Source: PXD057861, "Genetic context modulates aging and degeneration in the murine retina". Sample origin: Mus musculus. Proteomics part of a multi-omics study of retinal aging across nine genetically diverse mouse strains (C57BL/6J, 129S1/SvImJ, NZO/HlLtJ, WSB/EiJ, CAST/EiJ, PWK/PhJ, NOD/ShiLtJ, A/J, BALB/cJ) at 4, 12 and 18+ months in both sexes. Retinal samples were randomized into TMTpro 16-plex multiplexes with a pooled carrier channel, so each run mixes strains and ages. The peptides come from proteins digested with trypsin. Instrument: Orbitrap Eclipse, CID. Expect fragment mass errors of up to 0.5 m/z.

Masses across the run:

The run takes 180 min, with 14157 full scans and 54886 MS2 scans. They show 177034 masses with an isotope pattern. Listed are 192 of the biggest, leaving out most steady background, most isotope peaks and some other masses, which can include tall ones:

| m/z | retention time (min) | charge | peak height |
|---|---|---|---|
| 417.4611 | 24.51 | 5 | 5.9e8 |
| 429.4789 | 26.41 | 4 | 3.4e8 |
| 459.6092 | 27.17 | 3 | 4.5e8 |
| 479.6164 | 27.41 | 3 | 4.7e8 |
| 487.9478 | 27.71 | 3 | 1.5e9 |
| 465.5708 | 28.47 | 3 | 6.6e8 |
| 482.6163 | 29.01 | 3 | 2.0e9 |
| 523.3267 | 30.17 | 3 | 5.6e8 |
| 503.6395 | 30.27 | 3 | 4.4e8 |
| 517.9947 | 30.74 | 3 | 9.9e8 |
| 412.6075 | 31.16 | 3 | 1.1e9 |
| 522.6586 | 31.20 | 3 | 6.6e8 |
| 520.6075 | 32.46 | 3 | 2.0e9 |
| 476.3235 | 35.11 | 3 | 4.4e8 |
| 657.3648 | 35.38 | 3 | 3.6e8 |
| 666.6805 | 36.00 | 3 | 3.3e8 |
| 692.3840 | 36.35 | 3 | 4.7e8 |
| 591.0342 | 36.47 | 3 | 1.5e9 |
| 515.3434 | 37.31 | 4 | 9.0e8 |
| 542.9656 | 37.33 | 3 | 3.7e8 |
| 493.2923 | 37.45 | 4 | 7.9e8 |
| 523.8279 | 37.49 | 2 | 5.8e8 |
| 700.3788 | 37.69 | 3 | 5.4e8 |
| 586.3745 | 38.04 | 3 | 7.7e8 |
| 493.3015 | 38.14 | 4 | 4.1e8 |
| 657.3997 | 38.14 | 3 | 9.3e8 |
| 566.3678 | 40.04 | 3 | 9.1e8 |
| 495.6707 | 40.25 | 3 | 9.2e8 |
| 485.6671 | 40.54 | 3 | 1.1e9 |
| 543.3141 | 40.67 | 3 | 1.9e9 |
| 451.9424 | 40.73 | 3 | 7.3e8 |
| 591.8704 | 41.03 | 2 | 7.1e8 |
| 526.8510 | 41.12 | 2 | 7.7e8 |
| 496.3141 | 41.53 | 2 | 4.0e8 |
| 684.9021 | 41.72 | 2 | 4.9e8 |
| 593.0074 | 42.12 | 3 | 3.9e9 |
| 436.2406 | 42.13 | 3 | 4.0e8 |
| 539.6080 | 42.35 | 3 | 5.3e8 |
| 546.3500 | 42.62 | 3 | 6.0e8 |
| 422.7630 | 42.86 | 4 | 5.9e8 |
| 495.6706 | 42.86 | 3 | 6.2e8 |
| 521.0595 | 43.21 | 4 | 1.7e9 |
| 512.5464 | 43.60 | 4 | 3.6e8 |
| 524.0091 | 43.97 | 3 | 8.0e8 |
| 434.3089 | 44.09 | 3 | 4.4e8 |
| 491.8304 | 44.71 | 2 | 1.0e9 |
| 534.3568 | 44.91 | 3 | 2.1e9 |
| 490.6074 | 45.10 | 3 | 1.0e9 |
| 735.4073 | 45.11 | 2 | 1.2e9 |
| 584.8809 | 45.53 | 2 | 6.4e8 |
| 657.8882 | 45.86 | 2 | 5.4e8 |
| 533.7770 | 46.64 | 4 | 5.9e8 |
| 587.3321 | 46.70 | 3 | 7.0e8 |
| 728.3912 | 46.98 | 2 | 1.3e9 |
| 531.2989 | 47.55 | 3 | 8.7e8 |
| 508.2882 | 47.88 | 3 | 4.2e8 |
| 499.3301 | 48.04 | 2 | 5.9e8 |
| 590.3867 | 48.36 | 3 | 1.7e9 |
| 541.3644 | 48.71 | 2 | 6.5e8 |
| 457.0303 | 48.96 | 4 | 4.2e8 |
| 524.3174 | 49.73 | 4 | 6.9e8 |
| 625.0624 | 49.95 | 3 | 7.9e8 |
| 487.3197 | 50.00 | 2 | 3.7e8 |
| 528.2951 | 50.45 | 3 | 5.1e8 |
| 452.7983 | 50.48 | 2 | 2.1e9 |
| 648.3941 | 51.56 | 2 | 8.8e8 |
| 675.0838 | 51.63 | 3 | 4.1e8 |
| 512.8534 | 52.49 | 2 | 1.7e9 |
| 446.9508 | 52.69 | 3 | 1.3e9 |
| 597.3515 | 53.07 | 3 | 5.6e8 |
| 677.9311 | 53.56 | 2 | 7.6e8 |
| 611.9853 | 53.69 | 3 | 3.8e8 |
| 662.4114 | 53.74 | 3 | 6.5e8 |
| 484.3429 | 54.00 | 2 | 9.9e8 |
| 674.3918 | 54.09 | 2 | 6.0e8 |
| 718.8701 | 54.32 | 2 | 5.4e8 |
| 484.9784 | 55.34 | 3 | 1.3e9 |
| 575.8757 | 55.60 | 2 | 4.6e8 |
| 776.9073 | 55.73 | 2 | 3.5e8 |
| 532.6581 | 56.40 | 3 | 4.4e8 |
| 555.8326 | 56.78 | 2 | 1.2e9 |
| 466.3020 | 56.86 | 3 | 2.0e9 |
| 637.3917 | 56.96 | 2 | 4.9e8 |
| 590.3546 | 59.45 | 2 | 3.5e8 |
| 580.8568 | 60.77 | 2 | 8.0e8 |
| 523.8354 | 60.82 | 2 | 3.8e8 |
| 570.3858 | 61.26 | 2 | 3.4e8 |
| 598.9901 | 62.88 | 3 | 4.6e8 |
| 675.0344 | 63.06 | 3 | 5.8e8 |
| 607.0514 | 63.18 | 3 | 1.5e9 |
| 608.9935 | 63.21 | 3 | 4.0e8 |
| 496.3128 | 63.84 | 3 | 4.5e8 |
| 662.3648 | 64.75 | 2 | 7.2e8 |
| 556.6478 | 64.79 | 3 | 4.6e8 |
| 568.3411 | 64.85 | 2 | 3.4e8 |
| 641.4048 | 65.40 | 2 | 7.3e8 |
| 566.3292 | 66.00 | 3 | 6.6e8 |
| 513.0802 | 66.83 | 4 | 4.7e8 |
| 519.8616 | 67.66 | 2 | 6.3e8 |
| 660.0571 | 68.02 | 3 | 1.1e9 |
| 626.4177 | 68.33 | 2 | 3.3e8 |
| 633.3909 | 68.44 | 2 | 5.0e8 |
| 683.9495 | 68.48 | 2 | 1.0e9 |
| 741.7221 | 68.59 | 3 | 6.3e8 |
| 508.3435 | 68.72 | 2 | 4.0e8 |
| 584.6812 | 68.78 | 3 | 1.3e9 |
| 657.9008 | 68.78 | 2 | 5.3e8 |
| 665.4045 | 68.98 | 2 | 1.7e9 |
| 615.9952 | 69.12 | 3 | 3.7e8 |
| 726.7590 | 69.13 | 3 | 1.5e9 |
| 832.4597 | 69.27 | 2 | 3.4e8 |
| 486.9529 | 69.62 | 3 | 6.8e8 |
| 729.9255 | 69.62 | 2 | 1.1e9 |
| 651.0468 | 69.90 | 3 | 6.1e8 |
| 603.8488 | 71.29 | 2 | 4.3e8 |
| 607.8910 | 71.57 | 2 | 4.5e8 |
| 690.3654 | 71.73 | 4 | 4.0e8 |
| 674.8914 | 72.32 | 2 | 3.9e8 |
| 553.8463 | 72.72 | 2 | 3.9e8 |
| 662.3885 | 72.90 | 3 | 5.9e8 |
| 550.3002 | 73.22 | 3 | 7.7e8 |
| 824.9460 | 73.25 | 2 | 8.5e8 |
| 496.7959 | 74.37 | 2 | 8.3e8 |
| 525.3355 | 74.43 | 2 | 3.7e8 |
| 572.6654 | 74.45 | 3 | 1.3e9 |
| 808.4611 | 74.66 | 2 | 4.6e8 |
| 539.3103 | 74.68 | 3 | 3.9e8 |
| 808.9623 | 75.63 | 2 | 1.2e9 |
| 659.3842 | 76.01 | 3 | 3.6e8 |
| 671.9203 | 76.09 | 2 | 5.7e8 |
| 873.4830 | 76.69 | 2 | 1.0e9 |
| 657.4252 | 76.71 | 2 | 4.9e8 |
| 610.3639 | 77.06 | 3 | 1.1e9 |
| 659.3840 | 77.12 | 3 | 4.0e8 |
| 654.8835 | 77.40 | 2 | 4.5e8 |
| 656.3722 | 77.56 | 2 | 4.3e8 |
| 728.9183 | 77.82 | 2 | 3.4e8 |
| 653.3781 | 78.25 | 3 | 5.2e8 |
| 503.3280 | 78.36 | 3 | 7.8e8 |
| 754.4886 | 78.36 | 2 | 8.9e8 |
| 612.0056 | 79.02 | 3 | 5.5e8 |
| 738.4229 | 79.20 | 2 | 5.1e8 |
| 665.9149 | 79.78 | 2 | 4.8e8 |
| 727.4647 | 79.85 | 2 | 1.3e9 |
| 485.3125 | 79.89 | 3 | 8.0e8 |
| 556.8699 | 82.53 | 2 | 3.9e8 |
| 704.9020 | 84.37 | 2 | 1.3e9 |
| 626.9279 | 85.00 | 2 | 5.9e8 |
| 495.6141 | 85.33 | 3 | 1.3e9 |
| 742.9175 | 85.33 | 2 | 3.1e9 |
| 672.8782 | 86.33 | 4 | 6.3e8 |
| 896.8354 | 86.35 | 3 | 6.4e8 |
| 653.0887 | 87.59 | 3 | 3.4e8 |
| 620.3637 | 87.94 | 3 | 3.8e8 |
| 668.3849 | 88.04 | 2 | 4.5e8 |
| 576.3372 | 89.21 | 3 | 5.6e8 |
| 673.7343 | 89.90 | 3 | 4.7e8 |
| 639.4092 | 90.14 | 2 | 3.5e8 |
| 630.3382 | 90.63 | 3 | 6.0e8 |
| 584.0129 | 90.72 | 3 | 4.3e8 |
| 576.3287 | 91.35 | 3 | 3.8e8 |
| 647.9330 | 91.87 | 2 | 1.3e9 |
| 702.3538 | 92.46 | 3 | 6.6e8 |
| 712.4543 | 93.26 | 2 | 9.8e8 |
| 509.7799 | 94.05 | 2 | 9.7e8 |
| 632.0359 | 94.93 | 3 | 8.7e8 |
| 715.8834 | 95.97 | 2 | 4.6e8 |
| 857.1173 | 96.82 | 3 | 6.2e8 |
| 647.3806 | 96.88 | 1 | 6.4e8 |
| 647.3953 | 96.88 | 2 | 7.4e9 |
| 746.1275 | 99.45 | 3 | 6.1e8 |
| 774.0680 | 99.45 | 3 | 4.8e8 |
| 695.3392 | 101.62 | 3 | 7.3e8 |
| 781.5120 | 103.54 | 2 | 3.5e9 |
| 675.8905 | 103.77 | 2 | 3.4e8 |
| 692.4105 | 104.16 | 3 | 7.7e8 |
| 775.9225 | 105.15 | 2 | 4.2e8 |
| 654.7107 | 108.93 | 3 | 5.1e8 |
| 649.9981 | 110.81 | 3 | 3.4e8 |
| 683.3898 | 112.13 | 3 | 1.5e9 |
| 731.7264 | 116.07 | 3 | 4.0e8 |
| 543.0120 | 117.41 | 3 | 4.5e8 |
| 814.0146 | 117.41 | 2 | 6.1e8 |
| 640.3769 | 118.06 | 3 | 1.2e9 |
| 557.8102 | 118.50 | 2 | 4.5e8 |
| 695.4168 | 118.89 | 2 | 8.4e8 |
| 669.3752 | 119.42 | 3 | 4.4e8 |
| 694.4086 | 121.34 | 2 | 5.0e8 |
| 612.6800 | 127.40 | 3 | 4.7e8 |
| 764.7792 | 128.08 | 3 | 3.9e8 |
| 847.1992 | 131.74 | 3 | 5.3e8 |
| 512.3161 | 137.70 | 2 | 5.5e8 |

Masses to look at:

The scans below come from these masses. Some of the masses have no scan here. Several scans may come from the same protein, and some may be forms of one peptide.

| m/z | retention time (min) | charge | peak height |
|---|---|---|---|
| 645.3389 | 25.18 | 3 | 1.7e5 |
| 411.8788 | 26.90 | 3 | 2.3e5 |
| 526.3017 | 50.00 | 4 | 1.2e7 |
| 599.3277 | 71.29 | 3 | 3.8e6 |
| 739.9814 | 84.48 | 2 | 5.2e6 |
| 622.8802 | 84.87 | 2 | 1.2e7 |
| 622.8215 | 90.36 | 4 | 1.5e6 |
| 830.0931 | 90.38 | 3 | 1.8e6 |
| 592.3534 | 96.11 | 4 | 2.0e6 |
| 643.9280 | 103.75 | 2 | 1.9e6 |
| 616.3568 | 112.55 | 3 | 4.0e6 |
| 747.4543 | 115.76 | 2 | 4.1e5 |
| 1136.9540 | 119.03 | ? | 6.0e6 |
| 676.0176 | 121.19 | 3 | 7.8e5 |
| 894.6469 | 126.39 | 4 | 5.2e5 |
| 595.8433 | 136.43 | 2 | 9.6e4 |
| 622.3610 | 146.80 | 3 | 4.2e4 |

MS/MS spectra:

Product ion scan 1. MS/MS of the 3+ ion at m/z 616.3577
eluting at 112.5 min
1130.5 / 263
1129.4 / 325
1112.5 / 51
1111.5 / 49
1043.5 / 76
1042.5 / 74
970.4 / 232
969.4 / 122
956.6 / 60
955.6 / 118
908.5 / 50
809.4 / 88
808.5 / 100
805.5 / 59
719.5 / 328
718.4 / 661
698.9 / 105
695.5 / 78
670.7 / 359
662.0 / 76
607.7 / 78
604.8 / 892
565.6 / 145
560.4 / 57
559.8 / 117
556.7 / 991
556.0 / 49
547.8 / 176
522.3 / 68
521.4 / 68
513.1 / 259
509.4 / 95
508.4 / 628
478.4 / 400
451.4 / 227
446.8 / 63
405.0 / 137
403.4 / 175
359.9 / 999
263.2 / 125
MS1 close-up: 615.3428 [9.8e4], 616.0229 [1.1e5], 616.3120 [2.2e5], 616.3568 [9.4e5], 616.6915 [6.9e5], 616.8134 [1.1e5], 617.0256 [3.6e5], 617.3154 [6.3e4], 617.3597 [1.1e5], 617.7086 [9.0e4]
Ranked matches:
1. [+304.2071]-DFQLFSSPLGK[+304.2071] - high, 99%
Protein: Serotransferrin (Tf, Q921I1)
Fragment annotation: 451.4: y1; 508.4: y2; 718.4: y4; 359.9: y4 2+; 805.5: y5; 403.4: y5 2+; 446.8: y6 2+; 695.5: b3; 808.5: b4; 405.0: b4 2+; 955.6: b5; 478.4: b5 2+; 1042.5: b6; 522.3: b6 2+; 565.6: b7 2+; 670.7: b9 2+; 698.9: b10 2+; 1112.5: b7-NH3; 604.8: b8-H2O 2+; 509.4: y2 M+1; 719.5: y4 M+1; 956.6: b5 M+1

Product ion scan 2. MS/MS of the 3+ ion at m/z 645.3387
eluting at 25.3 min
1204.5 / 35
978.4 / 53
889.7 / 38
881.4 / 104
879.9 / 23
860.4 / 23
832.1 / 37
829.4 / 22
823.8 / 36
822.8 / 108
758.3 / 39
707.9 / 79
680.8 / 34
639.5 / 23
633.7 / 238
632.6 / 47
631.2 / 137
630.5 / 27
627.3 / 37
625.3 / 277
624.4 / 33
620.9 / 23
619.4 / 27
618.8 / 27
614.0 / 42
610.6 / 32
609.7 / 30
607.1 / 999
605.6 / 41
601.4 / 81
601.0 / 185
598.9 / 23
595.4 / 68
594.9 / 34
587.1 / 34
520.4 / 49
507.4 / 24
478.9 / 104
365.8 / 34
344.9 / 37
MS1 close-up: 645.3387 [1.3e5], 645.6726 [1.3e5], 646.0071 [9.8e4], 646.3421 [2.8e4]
Ranked matches:
1. [+304.2071]-LRRPEGASNETERD - fairly high, 95%
Protein: Peroxisomal membrane protein PEX14 (Pex14, Q9R0A0)
Fragment annotation: 978.4: y9; 1204.5: y11; 680.8: y12 2+; 365.8: b3 2+; 478.9: b5 2+; 507.4: b6 2+; 707.9: b10 2+; 758.3: b11 2+; 822.8: b12 2+; 601.0: b13 3+; 631.2: y5-H2O; 639.5: prec-H2O 3+

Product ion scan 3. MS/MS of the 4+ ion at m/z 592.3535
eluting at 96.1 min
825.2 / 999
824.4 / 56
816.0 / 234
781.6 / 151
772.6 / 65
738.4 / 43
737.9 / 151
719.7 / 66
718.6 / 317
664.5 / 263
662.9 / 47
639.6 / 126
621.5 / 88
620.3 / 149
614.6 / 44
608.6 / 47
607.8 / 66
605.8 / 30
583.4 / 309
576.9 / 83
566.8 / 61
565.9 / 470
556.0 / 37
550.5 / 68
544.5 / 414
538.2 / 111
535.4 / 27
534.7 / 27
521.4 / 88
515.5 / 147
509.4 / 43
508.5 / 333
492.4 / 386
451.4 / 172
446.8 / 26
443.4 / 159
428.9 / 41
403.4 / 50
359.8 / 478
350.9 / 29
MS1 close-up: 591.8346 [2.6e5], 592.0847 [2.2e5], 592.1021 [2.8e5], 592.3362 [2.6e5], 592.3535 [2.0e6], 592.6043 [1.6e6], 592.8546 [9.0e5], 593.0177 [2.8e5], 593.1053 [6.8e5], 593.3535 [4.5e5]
Relative to scan 1, the neutral mass is about 519.33 Da heavier. Recurring here: that scan's y1, y2, y4, y4 2+, y5 2+ and y6 2+. Moved by the same mass, divided by the ion's charge: that scan's b4 2+ to 664.5 (b6 2+ here), b5 2+ to 737.9 (b7 2+ here), b6 2+ to 781.6 (b8 2+ here), b7 2+ to 825.2 (b9 2+ here).
Ranked matches:
1. [+304.2071]-SK[+304.2071]DFQLFSSPLGK[+304.2071] - high, 99%
Protein: Serotransferrin (Tf, Q921I1)
Fragment annotation: 451.4: y1; 508.5: y2; 718.6: y4; 359.8: y4 2+; 403.4: y5 2+; 446.8: y6 2+; 576.9: y8 2+; 664.5: b6 2+; 737.9: b7 2+; 781.6: b8 2+; 825.2: b9 2+; 816.0: b9-H2O 2+; 509.4: y2 M+1; 719.7: y4 M+1

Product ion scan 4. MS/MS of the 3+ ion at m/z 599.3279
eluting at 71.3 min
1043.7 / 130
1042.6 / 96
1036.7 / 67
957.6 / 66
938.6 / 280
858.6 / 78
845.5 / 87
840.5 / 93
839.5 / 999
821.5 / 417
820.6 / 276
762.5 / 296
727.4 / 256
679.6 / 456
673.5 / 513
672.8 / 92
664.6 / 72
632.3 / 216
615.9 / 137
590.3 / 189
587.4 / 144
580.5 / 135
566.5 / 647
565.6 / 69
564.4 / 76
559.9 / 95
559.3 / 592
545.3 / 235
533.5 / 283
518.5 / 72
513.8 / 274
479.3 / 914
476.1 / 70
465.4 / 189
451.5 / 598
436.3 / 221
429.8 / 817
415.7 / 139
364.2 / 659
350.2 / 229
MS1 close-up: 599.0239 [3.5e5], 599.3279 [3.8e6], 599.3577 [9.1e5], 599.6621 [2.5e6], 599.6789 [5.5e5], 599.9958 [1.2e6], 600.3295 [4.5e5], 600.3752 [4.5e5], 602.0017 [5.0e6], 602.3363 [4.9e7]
Ranked matches:
1. [+304.2071]-IDGHMVC[+57.0215]LDK[+304.2071] - high, 99%
Protein: Phospholipid hydroperoxide glutathione peroxidase GPX4 (Gpx4, O70325)
Fragment annotation: 451.5: y1; 566.5: y2; 679.6: y3; 839.5: y4; 938.6: y5; 632.3: y8 2+; 533.5: b2; 590.3: b3; 727.4: b4; 364.2: b4 2+; 858.6: b5; 429.8: b5 2+; 957.6: b6; 479.3: b6 2+; 559.3: b7 2+; 615.9: b8 2+; 673.5: b9 2+; 664.6: b9-H2O 2+; 840.5: y4 M+1

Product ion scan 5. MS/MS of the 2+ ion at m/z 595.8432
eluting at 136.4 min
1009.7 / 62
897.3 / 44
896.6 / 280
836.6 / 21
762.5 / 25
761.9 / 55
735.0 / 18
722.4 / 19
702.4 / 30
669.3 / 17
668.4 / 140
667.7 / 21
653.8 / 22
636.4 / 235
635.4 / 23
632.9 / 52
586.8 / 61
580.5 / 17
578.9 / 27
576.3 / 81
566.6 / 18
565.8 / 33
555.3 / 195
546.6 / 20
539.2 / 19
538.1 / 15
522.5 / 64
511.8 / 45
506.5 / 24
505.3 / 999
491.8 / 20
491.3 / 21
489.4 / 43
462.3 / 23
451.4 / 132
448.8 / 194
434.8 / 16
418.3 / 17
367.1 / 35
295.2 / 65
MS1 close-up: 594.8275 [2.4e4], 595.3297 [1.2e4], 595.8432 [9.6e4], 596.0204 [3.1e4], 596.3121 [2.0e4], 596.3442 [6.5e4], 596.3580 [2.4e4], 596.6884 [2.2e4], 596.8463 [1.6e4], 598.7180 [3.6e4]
Ranked matches:
1. [+304.2071]-IAFPYLY - high, 99%
Protein: Pre-mRNA-processing-splicing factor 8 (Prpf8, Q99PV0)
Fragment annotation: 295.2: y2; 555.3: y4; 702.4: y5; 418.3: b1; 489.4: b2; 636.4: b3; 896.6: b5; 1009.7: b6

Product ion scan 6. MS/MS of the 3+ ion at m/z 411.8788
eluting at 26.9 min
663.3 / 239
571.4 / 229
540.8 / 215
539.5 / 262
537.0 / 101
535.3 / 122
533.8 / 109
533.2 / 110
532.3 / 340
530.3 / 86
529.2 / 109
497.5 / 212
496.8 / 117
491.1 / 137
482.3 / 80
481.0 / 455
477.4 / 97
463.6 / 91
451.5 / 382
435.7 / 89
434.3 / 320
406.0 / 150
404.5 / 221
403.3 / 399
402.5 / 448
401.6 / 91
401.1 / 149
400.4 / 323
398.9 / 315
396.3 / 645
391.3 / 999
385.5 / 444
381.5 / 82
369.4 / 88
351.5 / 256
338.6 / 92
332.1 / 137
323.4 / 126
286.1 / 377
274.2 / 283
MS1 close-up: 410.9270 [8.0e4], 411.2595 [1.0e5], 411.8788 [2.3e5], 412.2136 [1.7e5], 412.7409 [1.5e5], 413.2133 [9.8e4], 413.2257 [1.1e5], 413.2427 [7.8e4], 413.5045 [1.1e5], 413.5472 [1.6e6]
Ranked matches:
1. [+304.2071]-EHMEEVR - high, 99%
Protein: Apolipoprotein E (Apoe, P08226)
Fragment annotation: 274.2: y2; 403.3: y3; 532.3: y4; 663.3: y5; 434.3: b1; 571.4: b2; 286.1: b2 2+; 481.0: b5 2+; 406.0: prec-H2O 3+; 533.2: y4 M+1

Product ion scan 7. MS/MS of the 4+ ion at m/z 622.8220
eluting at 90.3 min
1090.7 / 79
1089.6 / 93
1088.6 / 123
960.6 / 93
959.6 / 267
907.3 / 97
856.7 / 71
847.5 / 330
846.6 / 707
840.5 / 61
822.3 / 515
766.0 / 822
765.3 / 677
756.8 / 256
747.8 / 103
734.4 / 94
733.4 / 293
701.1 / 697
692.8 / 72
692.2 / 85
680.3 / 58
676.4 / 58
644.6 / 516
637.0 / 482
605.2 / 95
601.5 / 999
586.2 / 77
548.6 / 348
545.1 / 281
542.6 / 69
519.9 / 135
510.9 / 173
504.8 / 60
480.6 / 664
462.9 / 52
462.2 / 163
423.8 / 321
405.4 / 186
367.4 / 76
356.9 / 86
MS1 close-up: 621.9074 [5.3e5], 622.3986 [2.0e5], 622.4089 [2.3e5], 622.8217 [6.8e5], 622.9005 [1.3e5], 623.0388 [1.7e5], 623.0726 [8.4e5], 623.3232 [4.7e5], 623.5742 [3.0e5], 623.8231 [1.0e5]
Ranked matches:
1. [+304.2071]-EELGLIEQAYDNPHEALSR - high, 99%
Protein: Pre-mRNA-processing-splicing factor 8 (Prpf8, Q99PV0)
Fragment annotation: 356.9: y6 2+; 405.4: y7 2+; 519.9: y9 2+; 601.5: y10 2+; 637.0: y11 2+; 701.1: y12 2+; 765.3: y13 2+; 822.3: y14 2+; 548.6: y14 3+; 586.2: y15 3+; 907.3: y16 2+; 605.2: y16 3+; 676.4: b3; 733.4: b4; 367.4: b4 2+; 846.6: b5; 959.6: b6; 1088.6: b7; 644.6: b9 2+; 840.5: b12 2+; 462.2: y8 2+ or y12-NH3 3+; 510.9: y13 3+ or y9-H2O 2+; 545.1: b7 2+ or b2-H2O; 734.4: b4 M+1; 847.5: b5 M+1; 960.6: b6 M+1; 1089.6: b7 M+1

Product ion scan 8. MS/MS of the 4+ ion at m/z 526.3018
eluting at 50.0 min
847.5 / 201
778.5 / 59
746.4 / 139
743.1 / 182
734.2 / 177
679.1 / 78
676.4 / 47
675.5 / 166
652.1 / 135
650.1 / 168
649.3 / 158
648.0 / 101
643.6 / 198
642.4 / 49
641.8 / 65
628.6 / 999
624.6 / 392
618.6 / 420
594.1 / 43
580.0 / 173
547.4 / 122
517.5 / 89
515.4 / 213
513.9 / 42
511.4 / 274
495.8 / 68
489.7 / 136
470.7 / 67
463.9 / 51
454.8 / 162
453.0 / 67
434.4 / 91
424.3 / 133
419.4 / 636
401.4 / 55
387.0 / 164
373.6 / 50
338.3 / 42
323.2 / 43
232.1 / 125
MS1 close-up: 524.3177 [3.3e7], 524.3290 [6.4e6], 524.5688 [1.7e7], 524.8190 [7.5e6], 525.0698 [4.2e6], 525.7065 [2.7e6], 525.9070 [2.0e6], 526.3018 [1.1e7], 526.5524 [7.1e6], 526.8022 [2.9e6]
Ranked matches: unassigned

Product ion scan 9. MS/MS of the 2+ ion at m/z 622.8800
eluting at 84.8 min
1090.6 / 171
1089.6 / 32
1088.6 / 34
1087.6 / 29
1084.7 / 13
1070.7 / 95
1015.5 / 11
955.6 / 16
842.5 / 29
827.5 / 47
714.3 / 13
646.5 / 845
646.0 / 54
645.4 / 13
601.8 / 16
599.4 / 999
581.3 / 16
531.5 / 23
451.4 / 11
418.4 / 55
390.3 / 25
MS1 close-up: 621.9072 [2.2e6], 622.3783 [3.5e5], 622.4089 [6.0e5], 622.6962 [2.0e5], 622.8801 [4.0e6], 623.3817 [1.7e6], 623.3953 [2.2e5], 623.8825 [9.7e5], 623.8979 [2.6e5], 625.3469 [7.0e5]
Ranked matches:
1. [+304.2071]-IIDPVLDR - high, 99%
Protein: Tubulin alpha-4A chain (Tuba4a, P68368)
Fragment annotation: 599.4: y5; 827.5: y7; 418.4: b1; 531.5: b2; 646.5: b3; 842.5: b5; 955.6: b6; 1070.7: b7; 390.3: a1

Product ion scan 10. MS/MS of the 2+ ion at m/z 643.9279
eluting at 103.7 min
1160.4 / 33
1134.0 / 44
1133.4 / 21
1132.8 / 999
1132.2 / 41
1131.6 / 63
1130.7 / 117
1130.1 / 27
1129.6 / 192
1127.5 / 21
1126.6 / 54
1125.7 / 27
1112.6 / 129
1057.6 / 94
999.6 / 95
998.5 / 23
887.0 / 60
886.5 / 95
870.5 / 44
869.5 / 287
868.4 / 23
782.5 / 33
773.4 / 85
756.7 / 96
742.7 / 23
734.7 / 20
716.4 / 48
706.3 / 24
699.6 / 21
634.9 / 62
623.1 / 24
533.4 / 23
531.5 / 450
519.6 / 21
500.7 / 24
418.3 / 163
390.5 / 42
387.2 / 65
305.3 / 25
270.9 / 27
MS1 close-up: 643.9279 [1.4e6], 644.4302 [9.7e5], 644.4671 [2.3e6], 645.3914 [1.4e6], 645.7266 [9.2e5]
Ranked matches:
1. [+304.2071]-LLGQGLLLR - high, 99%
Protein: Eukaryotic translation initiation factor 3 subunit C (Eif3c, Q8R1B4)
Fragment annotation: 869.5: y8; 418.3: b1; 531.5: b2; 716.4: b4; 773.4: b5; 886.5: b6; 999.6: b7; 1112.6: b8; 390.5: a1; 634.9: prec-H2O 2+; 870.5: y8 M+1

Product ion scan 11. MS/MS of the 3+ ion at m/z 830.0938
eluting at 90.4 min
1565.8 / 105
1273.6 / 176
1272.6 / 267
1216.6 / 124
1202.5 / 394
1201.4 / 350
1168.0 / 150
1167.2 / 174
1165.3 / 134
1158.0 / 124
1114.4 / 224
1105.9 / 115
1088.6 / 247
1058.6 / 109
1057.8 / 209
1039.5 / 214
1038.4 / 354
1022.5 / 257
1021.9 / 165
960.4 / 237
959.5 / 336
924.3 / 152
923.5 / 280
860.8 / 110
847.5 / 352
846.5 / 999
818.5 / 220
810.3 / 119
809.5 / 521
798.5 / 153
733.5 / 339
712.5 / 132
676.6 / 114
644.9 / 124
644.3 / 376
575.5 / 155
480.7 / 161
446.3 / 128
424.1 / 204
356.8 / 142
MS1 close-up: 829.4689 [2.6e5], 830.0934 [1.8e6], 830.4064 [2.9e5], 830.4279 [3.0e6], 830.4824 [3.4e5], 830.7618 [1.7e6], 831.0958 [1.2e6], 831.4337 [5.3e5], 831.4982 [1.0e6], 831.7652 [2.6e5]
Same neutral mass as scan 7, at another charge and at about the same time. Recurring here: that scan's b4, b5, b6, b7, b9 2+ and y6 2+.
Ranked matches:
1. [+304.2071]-EELGLIEQAYDNPHEALSR - high, 99%
Protein: Pre-mRNA-processing-splicing factor 8 (Prpf8, Q99PV0)
Fragment annotation: 446.3: y4; 575.5: y5; 712.5: y6; 356.8: y6 2+; 809.5: y7; 923.5: y8; 1038.4: y9; 1201.4: y10; 1272.6: y11; 733.5: b4; 846.5: b5; 959.5: b6; 1088.6: b7; 1216.6: b8; 644.3: b9 2+; 1565.8: b11; 1021.9: b15 2+; 1057.8: b16 2+; 1114.4: b17 2+; 1158.0: b18 2+; 818.5: a5; 810.3: y7 M+1; 847.5: b5 M+1; 924.3: y8 M+1; 960.4: b6 M+1; 1039.5: y9 M+1; 1273.6: y11 M+1

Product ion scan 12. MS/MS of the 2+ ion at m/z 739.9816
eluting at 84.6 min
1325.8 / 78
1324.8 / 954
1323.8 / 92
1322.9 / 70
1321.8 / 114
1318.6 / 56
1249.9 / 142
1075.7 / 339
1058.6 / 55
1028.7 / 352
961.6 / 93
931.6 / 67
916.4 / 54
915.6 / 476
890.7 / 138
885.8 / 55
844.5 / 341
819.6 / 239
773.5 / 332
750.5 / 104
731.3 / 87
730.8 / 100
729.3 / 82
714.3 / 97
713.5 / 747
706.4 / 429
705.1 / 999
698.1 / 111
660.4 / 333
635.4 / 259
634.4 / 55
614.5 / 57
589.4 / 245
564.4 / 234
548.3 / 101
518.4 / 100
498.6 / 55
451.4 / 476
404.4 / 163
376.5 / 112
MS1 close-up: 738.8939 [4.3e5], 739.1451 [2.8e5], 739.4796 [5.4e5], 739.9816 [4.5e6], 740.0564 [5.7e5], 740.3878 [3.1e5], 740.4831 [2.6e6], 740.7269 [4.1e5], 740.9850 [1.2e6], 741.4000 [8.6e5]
Ranked matches:
1. [+304.2071]-VNAAIAAIK[+304.2071] - high, 99%
Protein: Tubulin alpha-4A chain (Tuba4a, P68368)
Fragment annotation: 451.4: y1; 564.4: y2; 635.4: y3; 706.4: y4; 819.6: y5; 890.7: y6; 961.6: y7; 1075.7: y8; 404.4: b1; 518.4: b2; 589.4: b3; 660.4: b4; 773.5: b5; 844.5: b6; 915.6: b7; 1028.7: b8; 1058.6: y8-NH3; 376.5: a1; 730.8: prec-H2O 2+; 916.4: b7 M+1

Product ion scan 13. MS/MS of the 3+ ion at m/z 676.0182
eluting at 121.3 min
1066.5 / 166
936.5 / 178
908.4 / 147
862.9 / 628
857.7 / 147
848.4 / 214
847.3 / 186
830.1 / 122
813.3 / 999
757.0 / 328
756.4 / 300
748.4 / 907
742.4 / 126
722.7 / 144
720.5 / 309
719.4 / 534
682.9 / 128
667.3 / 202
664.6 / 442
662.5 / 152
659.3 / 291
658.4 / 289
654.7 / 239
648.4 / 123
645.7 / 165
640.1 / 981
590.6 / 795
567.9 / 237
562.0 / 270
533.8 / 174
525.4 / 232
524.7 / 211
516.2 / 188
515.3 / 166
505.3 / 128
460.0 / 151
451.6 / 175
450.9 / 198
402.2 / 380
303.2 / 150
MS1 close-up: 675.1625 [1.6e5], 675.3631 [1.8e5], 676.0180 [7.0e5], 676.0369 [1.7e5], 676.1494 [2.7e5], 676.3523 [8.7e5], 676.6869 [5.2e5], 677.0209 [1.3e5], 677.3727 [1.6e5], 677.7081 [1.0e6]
Ranked matches:
1. [+304.2071]-LSDQC[+57.0215]TGLQGFLVFH - high, 99%
Protein: Tubulin alpha-4A chain (Tuba4a, P68368)
Fragment annotation: 303.2: y2; 402.2: y3; 515.3: y4; 662.5: y5; 719.4: y6; 847.3: y7; 640.1: y11 2+; 505.3: b2; 748.4: b4; 908.4: b5; 1066.5: b7; 533.8: b7 2+; 590.6: b8 2+; 654.7: b9 2+; 682.9: b10 2+; 756.4: b11 2+; 813.3: b12 2+; 862.9: b13 2+; 524.7: b7-H2O 2+; 720.5: y6 M+1

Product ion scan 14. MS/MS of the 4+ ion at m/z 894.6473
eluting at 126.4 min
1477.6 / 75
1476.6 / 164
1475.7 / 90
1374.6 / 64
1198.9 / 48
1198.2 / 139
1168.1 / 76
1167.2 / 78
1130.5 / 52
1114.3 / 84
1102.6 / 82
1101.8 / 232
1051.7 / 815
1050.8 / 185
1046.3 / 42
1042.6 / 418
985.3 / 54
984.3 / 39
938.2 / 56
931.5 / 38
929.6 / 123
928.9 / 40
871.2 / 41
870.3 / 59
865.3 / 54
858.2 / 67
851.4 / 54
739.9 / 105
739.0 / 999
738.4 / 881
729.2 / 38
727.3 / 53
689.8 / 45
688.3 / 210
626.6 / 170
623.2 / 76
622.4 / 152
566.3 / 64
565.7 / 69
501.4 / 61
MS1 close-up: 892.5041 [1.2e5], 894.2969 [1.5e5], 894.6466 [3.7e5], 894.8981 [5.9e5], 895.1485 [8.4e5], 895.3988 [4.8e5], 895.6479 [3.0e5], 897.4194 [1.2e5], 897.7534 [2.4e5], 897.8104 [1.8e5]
Ranked matches:
1. [+304.2071]-C[+57.0215]EYLMELMTPAAC[+57.0215]PEPPPEAPSDGDHDEL - fairly high, 90%
Protein: Glucosidase 2 subunit beta (Prkcsh, O08795)
Fragment annotation: 984.3: y9; 689.8: y13 2+; 738.4: y14 2+; 851.4: y16 2+; 931.5: y17 2+; 1101.8: y21 2+; 1167.2: y22 2+; 870.3: b4; 1130.5: b6; 622.4: b7 2+; 1374.6: b8; 566.3: a2; 1050.8: y20 2+ or b15 2+; 1475.7: y14 or b9; 871.2: b4 M+1

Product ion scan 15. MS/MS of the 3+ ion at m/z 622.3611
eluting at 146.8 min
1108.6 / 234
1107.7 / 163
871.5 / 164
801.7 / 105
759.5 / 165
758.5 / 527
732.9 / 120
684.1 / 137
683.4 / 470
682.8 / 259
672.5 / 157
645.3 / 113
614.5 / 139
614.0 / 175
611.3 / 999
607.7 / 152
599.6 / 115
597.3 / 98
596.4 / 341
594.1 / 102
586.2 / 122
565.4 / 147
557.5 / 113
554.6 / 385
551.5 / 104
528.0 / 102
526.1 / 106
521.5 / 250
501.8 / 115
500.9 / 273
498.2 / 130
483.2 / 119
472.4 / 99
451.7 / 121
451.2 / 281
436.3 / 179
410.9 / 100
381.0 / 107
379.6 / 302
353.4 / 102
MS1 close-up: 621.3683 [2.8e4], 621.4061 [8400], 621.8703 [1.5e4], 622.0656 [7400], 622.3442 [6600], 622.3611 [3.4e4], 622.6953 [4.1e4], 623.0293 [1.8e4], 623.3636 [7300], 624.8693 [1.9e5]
Ranked matches:
1. SAGWVIPIGLLFC[+57.0215]K[+304.2071] - high, 99%
Protein: Serotransferrin (Tf, Q921I1)
Fragment annotation: 451.2: y1; 611.3: y2; 758.5: y3; 379.6: y3 2+; 871.5: y4; 436.3: y4 2+; 521.5: y6 2+; 683.4: y9 2+; 732.9: y10 2+; 614.5: b6; 498.2: b10 2+; 1107.7: b11; 554.6: b11 2+; 483.2: b5-H2O; 596.4: b6-H2O; 597.3: b6-H2O M+1; 759.5: y3 M+1

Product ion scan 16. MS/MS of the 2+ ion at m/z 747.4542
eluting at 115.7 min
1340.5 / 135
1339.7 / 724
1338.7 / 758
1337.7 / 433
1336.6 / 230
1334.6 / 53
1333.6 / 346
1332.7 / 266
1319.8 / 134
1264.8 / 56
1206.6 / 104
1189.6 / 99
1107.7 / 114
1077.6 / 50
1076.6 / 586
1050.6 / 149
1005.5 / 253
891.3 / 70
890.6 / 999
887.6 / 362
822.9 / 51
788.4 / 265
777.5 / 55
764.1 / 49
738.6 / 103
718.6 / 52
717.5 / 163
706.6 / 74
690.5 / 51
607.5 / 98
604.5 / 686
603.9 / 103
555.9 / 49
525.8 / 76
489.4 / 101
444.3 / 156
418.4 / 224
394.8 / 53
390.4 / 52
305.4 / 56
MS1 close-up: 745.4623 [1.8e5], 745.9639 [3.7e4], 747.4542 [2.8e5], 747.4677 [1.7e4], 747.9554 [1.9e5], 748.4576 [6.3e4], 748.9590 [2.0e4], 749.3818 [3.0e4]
Ranked matches:
1. [+304.2071]-LADLAVYGVLR - high, 99%
Protein: Prostaglandin E synthase 2 (Ptges2, Q8BWM0)
Fragment annotation: 444.3: y4; 607.5: y5; 706.6: y6; 777.5: y7; 890.6: y8; 1005.5: y9; 1076.6: y10; 418.4: b1; 489.4: b2; 604.5: b3; 717.5: b4; 788.4: b5; 887.6: b6; 1050.6: b7; 1107.7: b8; 1206.6: b9; 1319.8: b10; 390.4: a1; 738.6: prec-H2O 2+; 718.6: b4 M+1; 1077.6: y10 M+1

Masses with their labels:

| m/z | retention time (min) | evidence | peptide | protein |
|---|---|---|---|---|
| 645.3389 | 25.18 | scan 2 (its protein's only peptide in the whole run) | [+304.2071]-LRRPEGASNETERD | Pex14 (rests on one peptide) |
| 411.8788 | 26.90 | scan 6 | [+304.2071]-EHMEEVR | Apoe |
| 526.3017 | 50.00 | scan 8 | unassigned | - |
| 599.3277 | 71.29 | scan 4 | [+304.2071]-IDGHMVC[+57.0215]LDK[+304.2071] | Gpx4 |
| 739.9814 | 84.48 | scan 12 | [+304.2071]-VNAAIAAIK[+304.2071] | Tuba4a |
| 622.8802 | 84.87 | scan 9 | [+304.2071]-IIDPVLDR | Tuba4a |
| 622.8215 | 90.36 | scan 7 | [+304.2071]-EELGLIEQAYDNPHEALSR | Prpf8 |
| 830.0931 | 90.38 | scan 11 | [+304.2071]-EELGLIEQAYDNPHEALSR | Prpf8 |
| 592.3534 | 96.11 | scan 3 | [+304.2071]-SK[+304.2071]DFQLFSSPLGK[+304.2071] | Tf |
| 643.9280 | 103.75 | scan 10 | [+304.2071]-LLGQGLLLR | Eif3c |
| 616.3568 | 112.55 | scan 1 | [+304.2071]-DFQLFSSPLGK[+304.2071] | Tf |
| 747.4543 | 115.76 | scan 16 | [+304.2071]-LADLAVYGVLR | Ptges2 |
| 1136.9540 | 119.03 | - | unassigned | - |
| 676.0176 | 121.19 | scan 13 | [+304.2071]-LSDQC[+57.0215]TGLQGFLVFH | Tuba4a |
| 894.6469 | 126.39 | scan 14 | [+304.2071]-C[+57.0215]EYLMELMTPAAC[+57.0215]PEPPPEAPSDGDHDEL | Prkcsh |
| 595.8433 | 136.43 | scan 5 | [+304.2071]-IAFPYLY | Prpf8 |
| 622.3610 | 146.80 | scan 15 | SAGWVIPIGLLFC[+57.0215]K[+304.2071] | Tf |

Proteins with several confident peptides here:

- Scans 1, 3 and 15: 3 peptides of Serotransferrin (Tf, Q921I1). These scans cover residues 144-157 and 298-310 of its 697 residues.
- Scans 5, 7 and 11: 2 peptides of Pre-mRNA-processing-splicing factor 8 (Prpf8, Q99PV0). These scans cover residues 314-320 and 862-880 of its 2335 residues.
- Scans 9, 12 and 13: 3 peptides of Tubulin alpha-4A chain (Tuba4a, P68368). These scans cover residues 114-121, 125-139 and 328-336 of its 448 residues.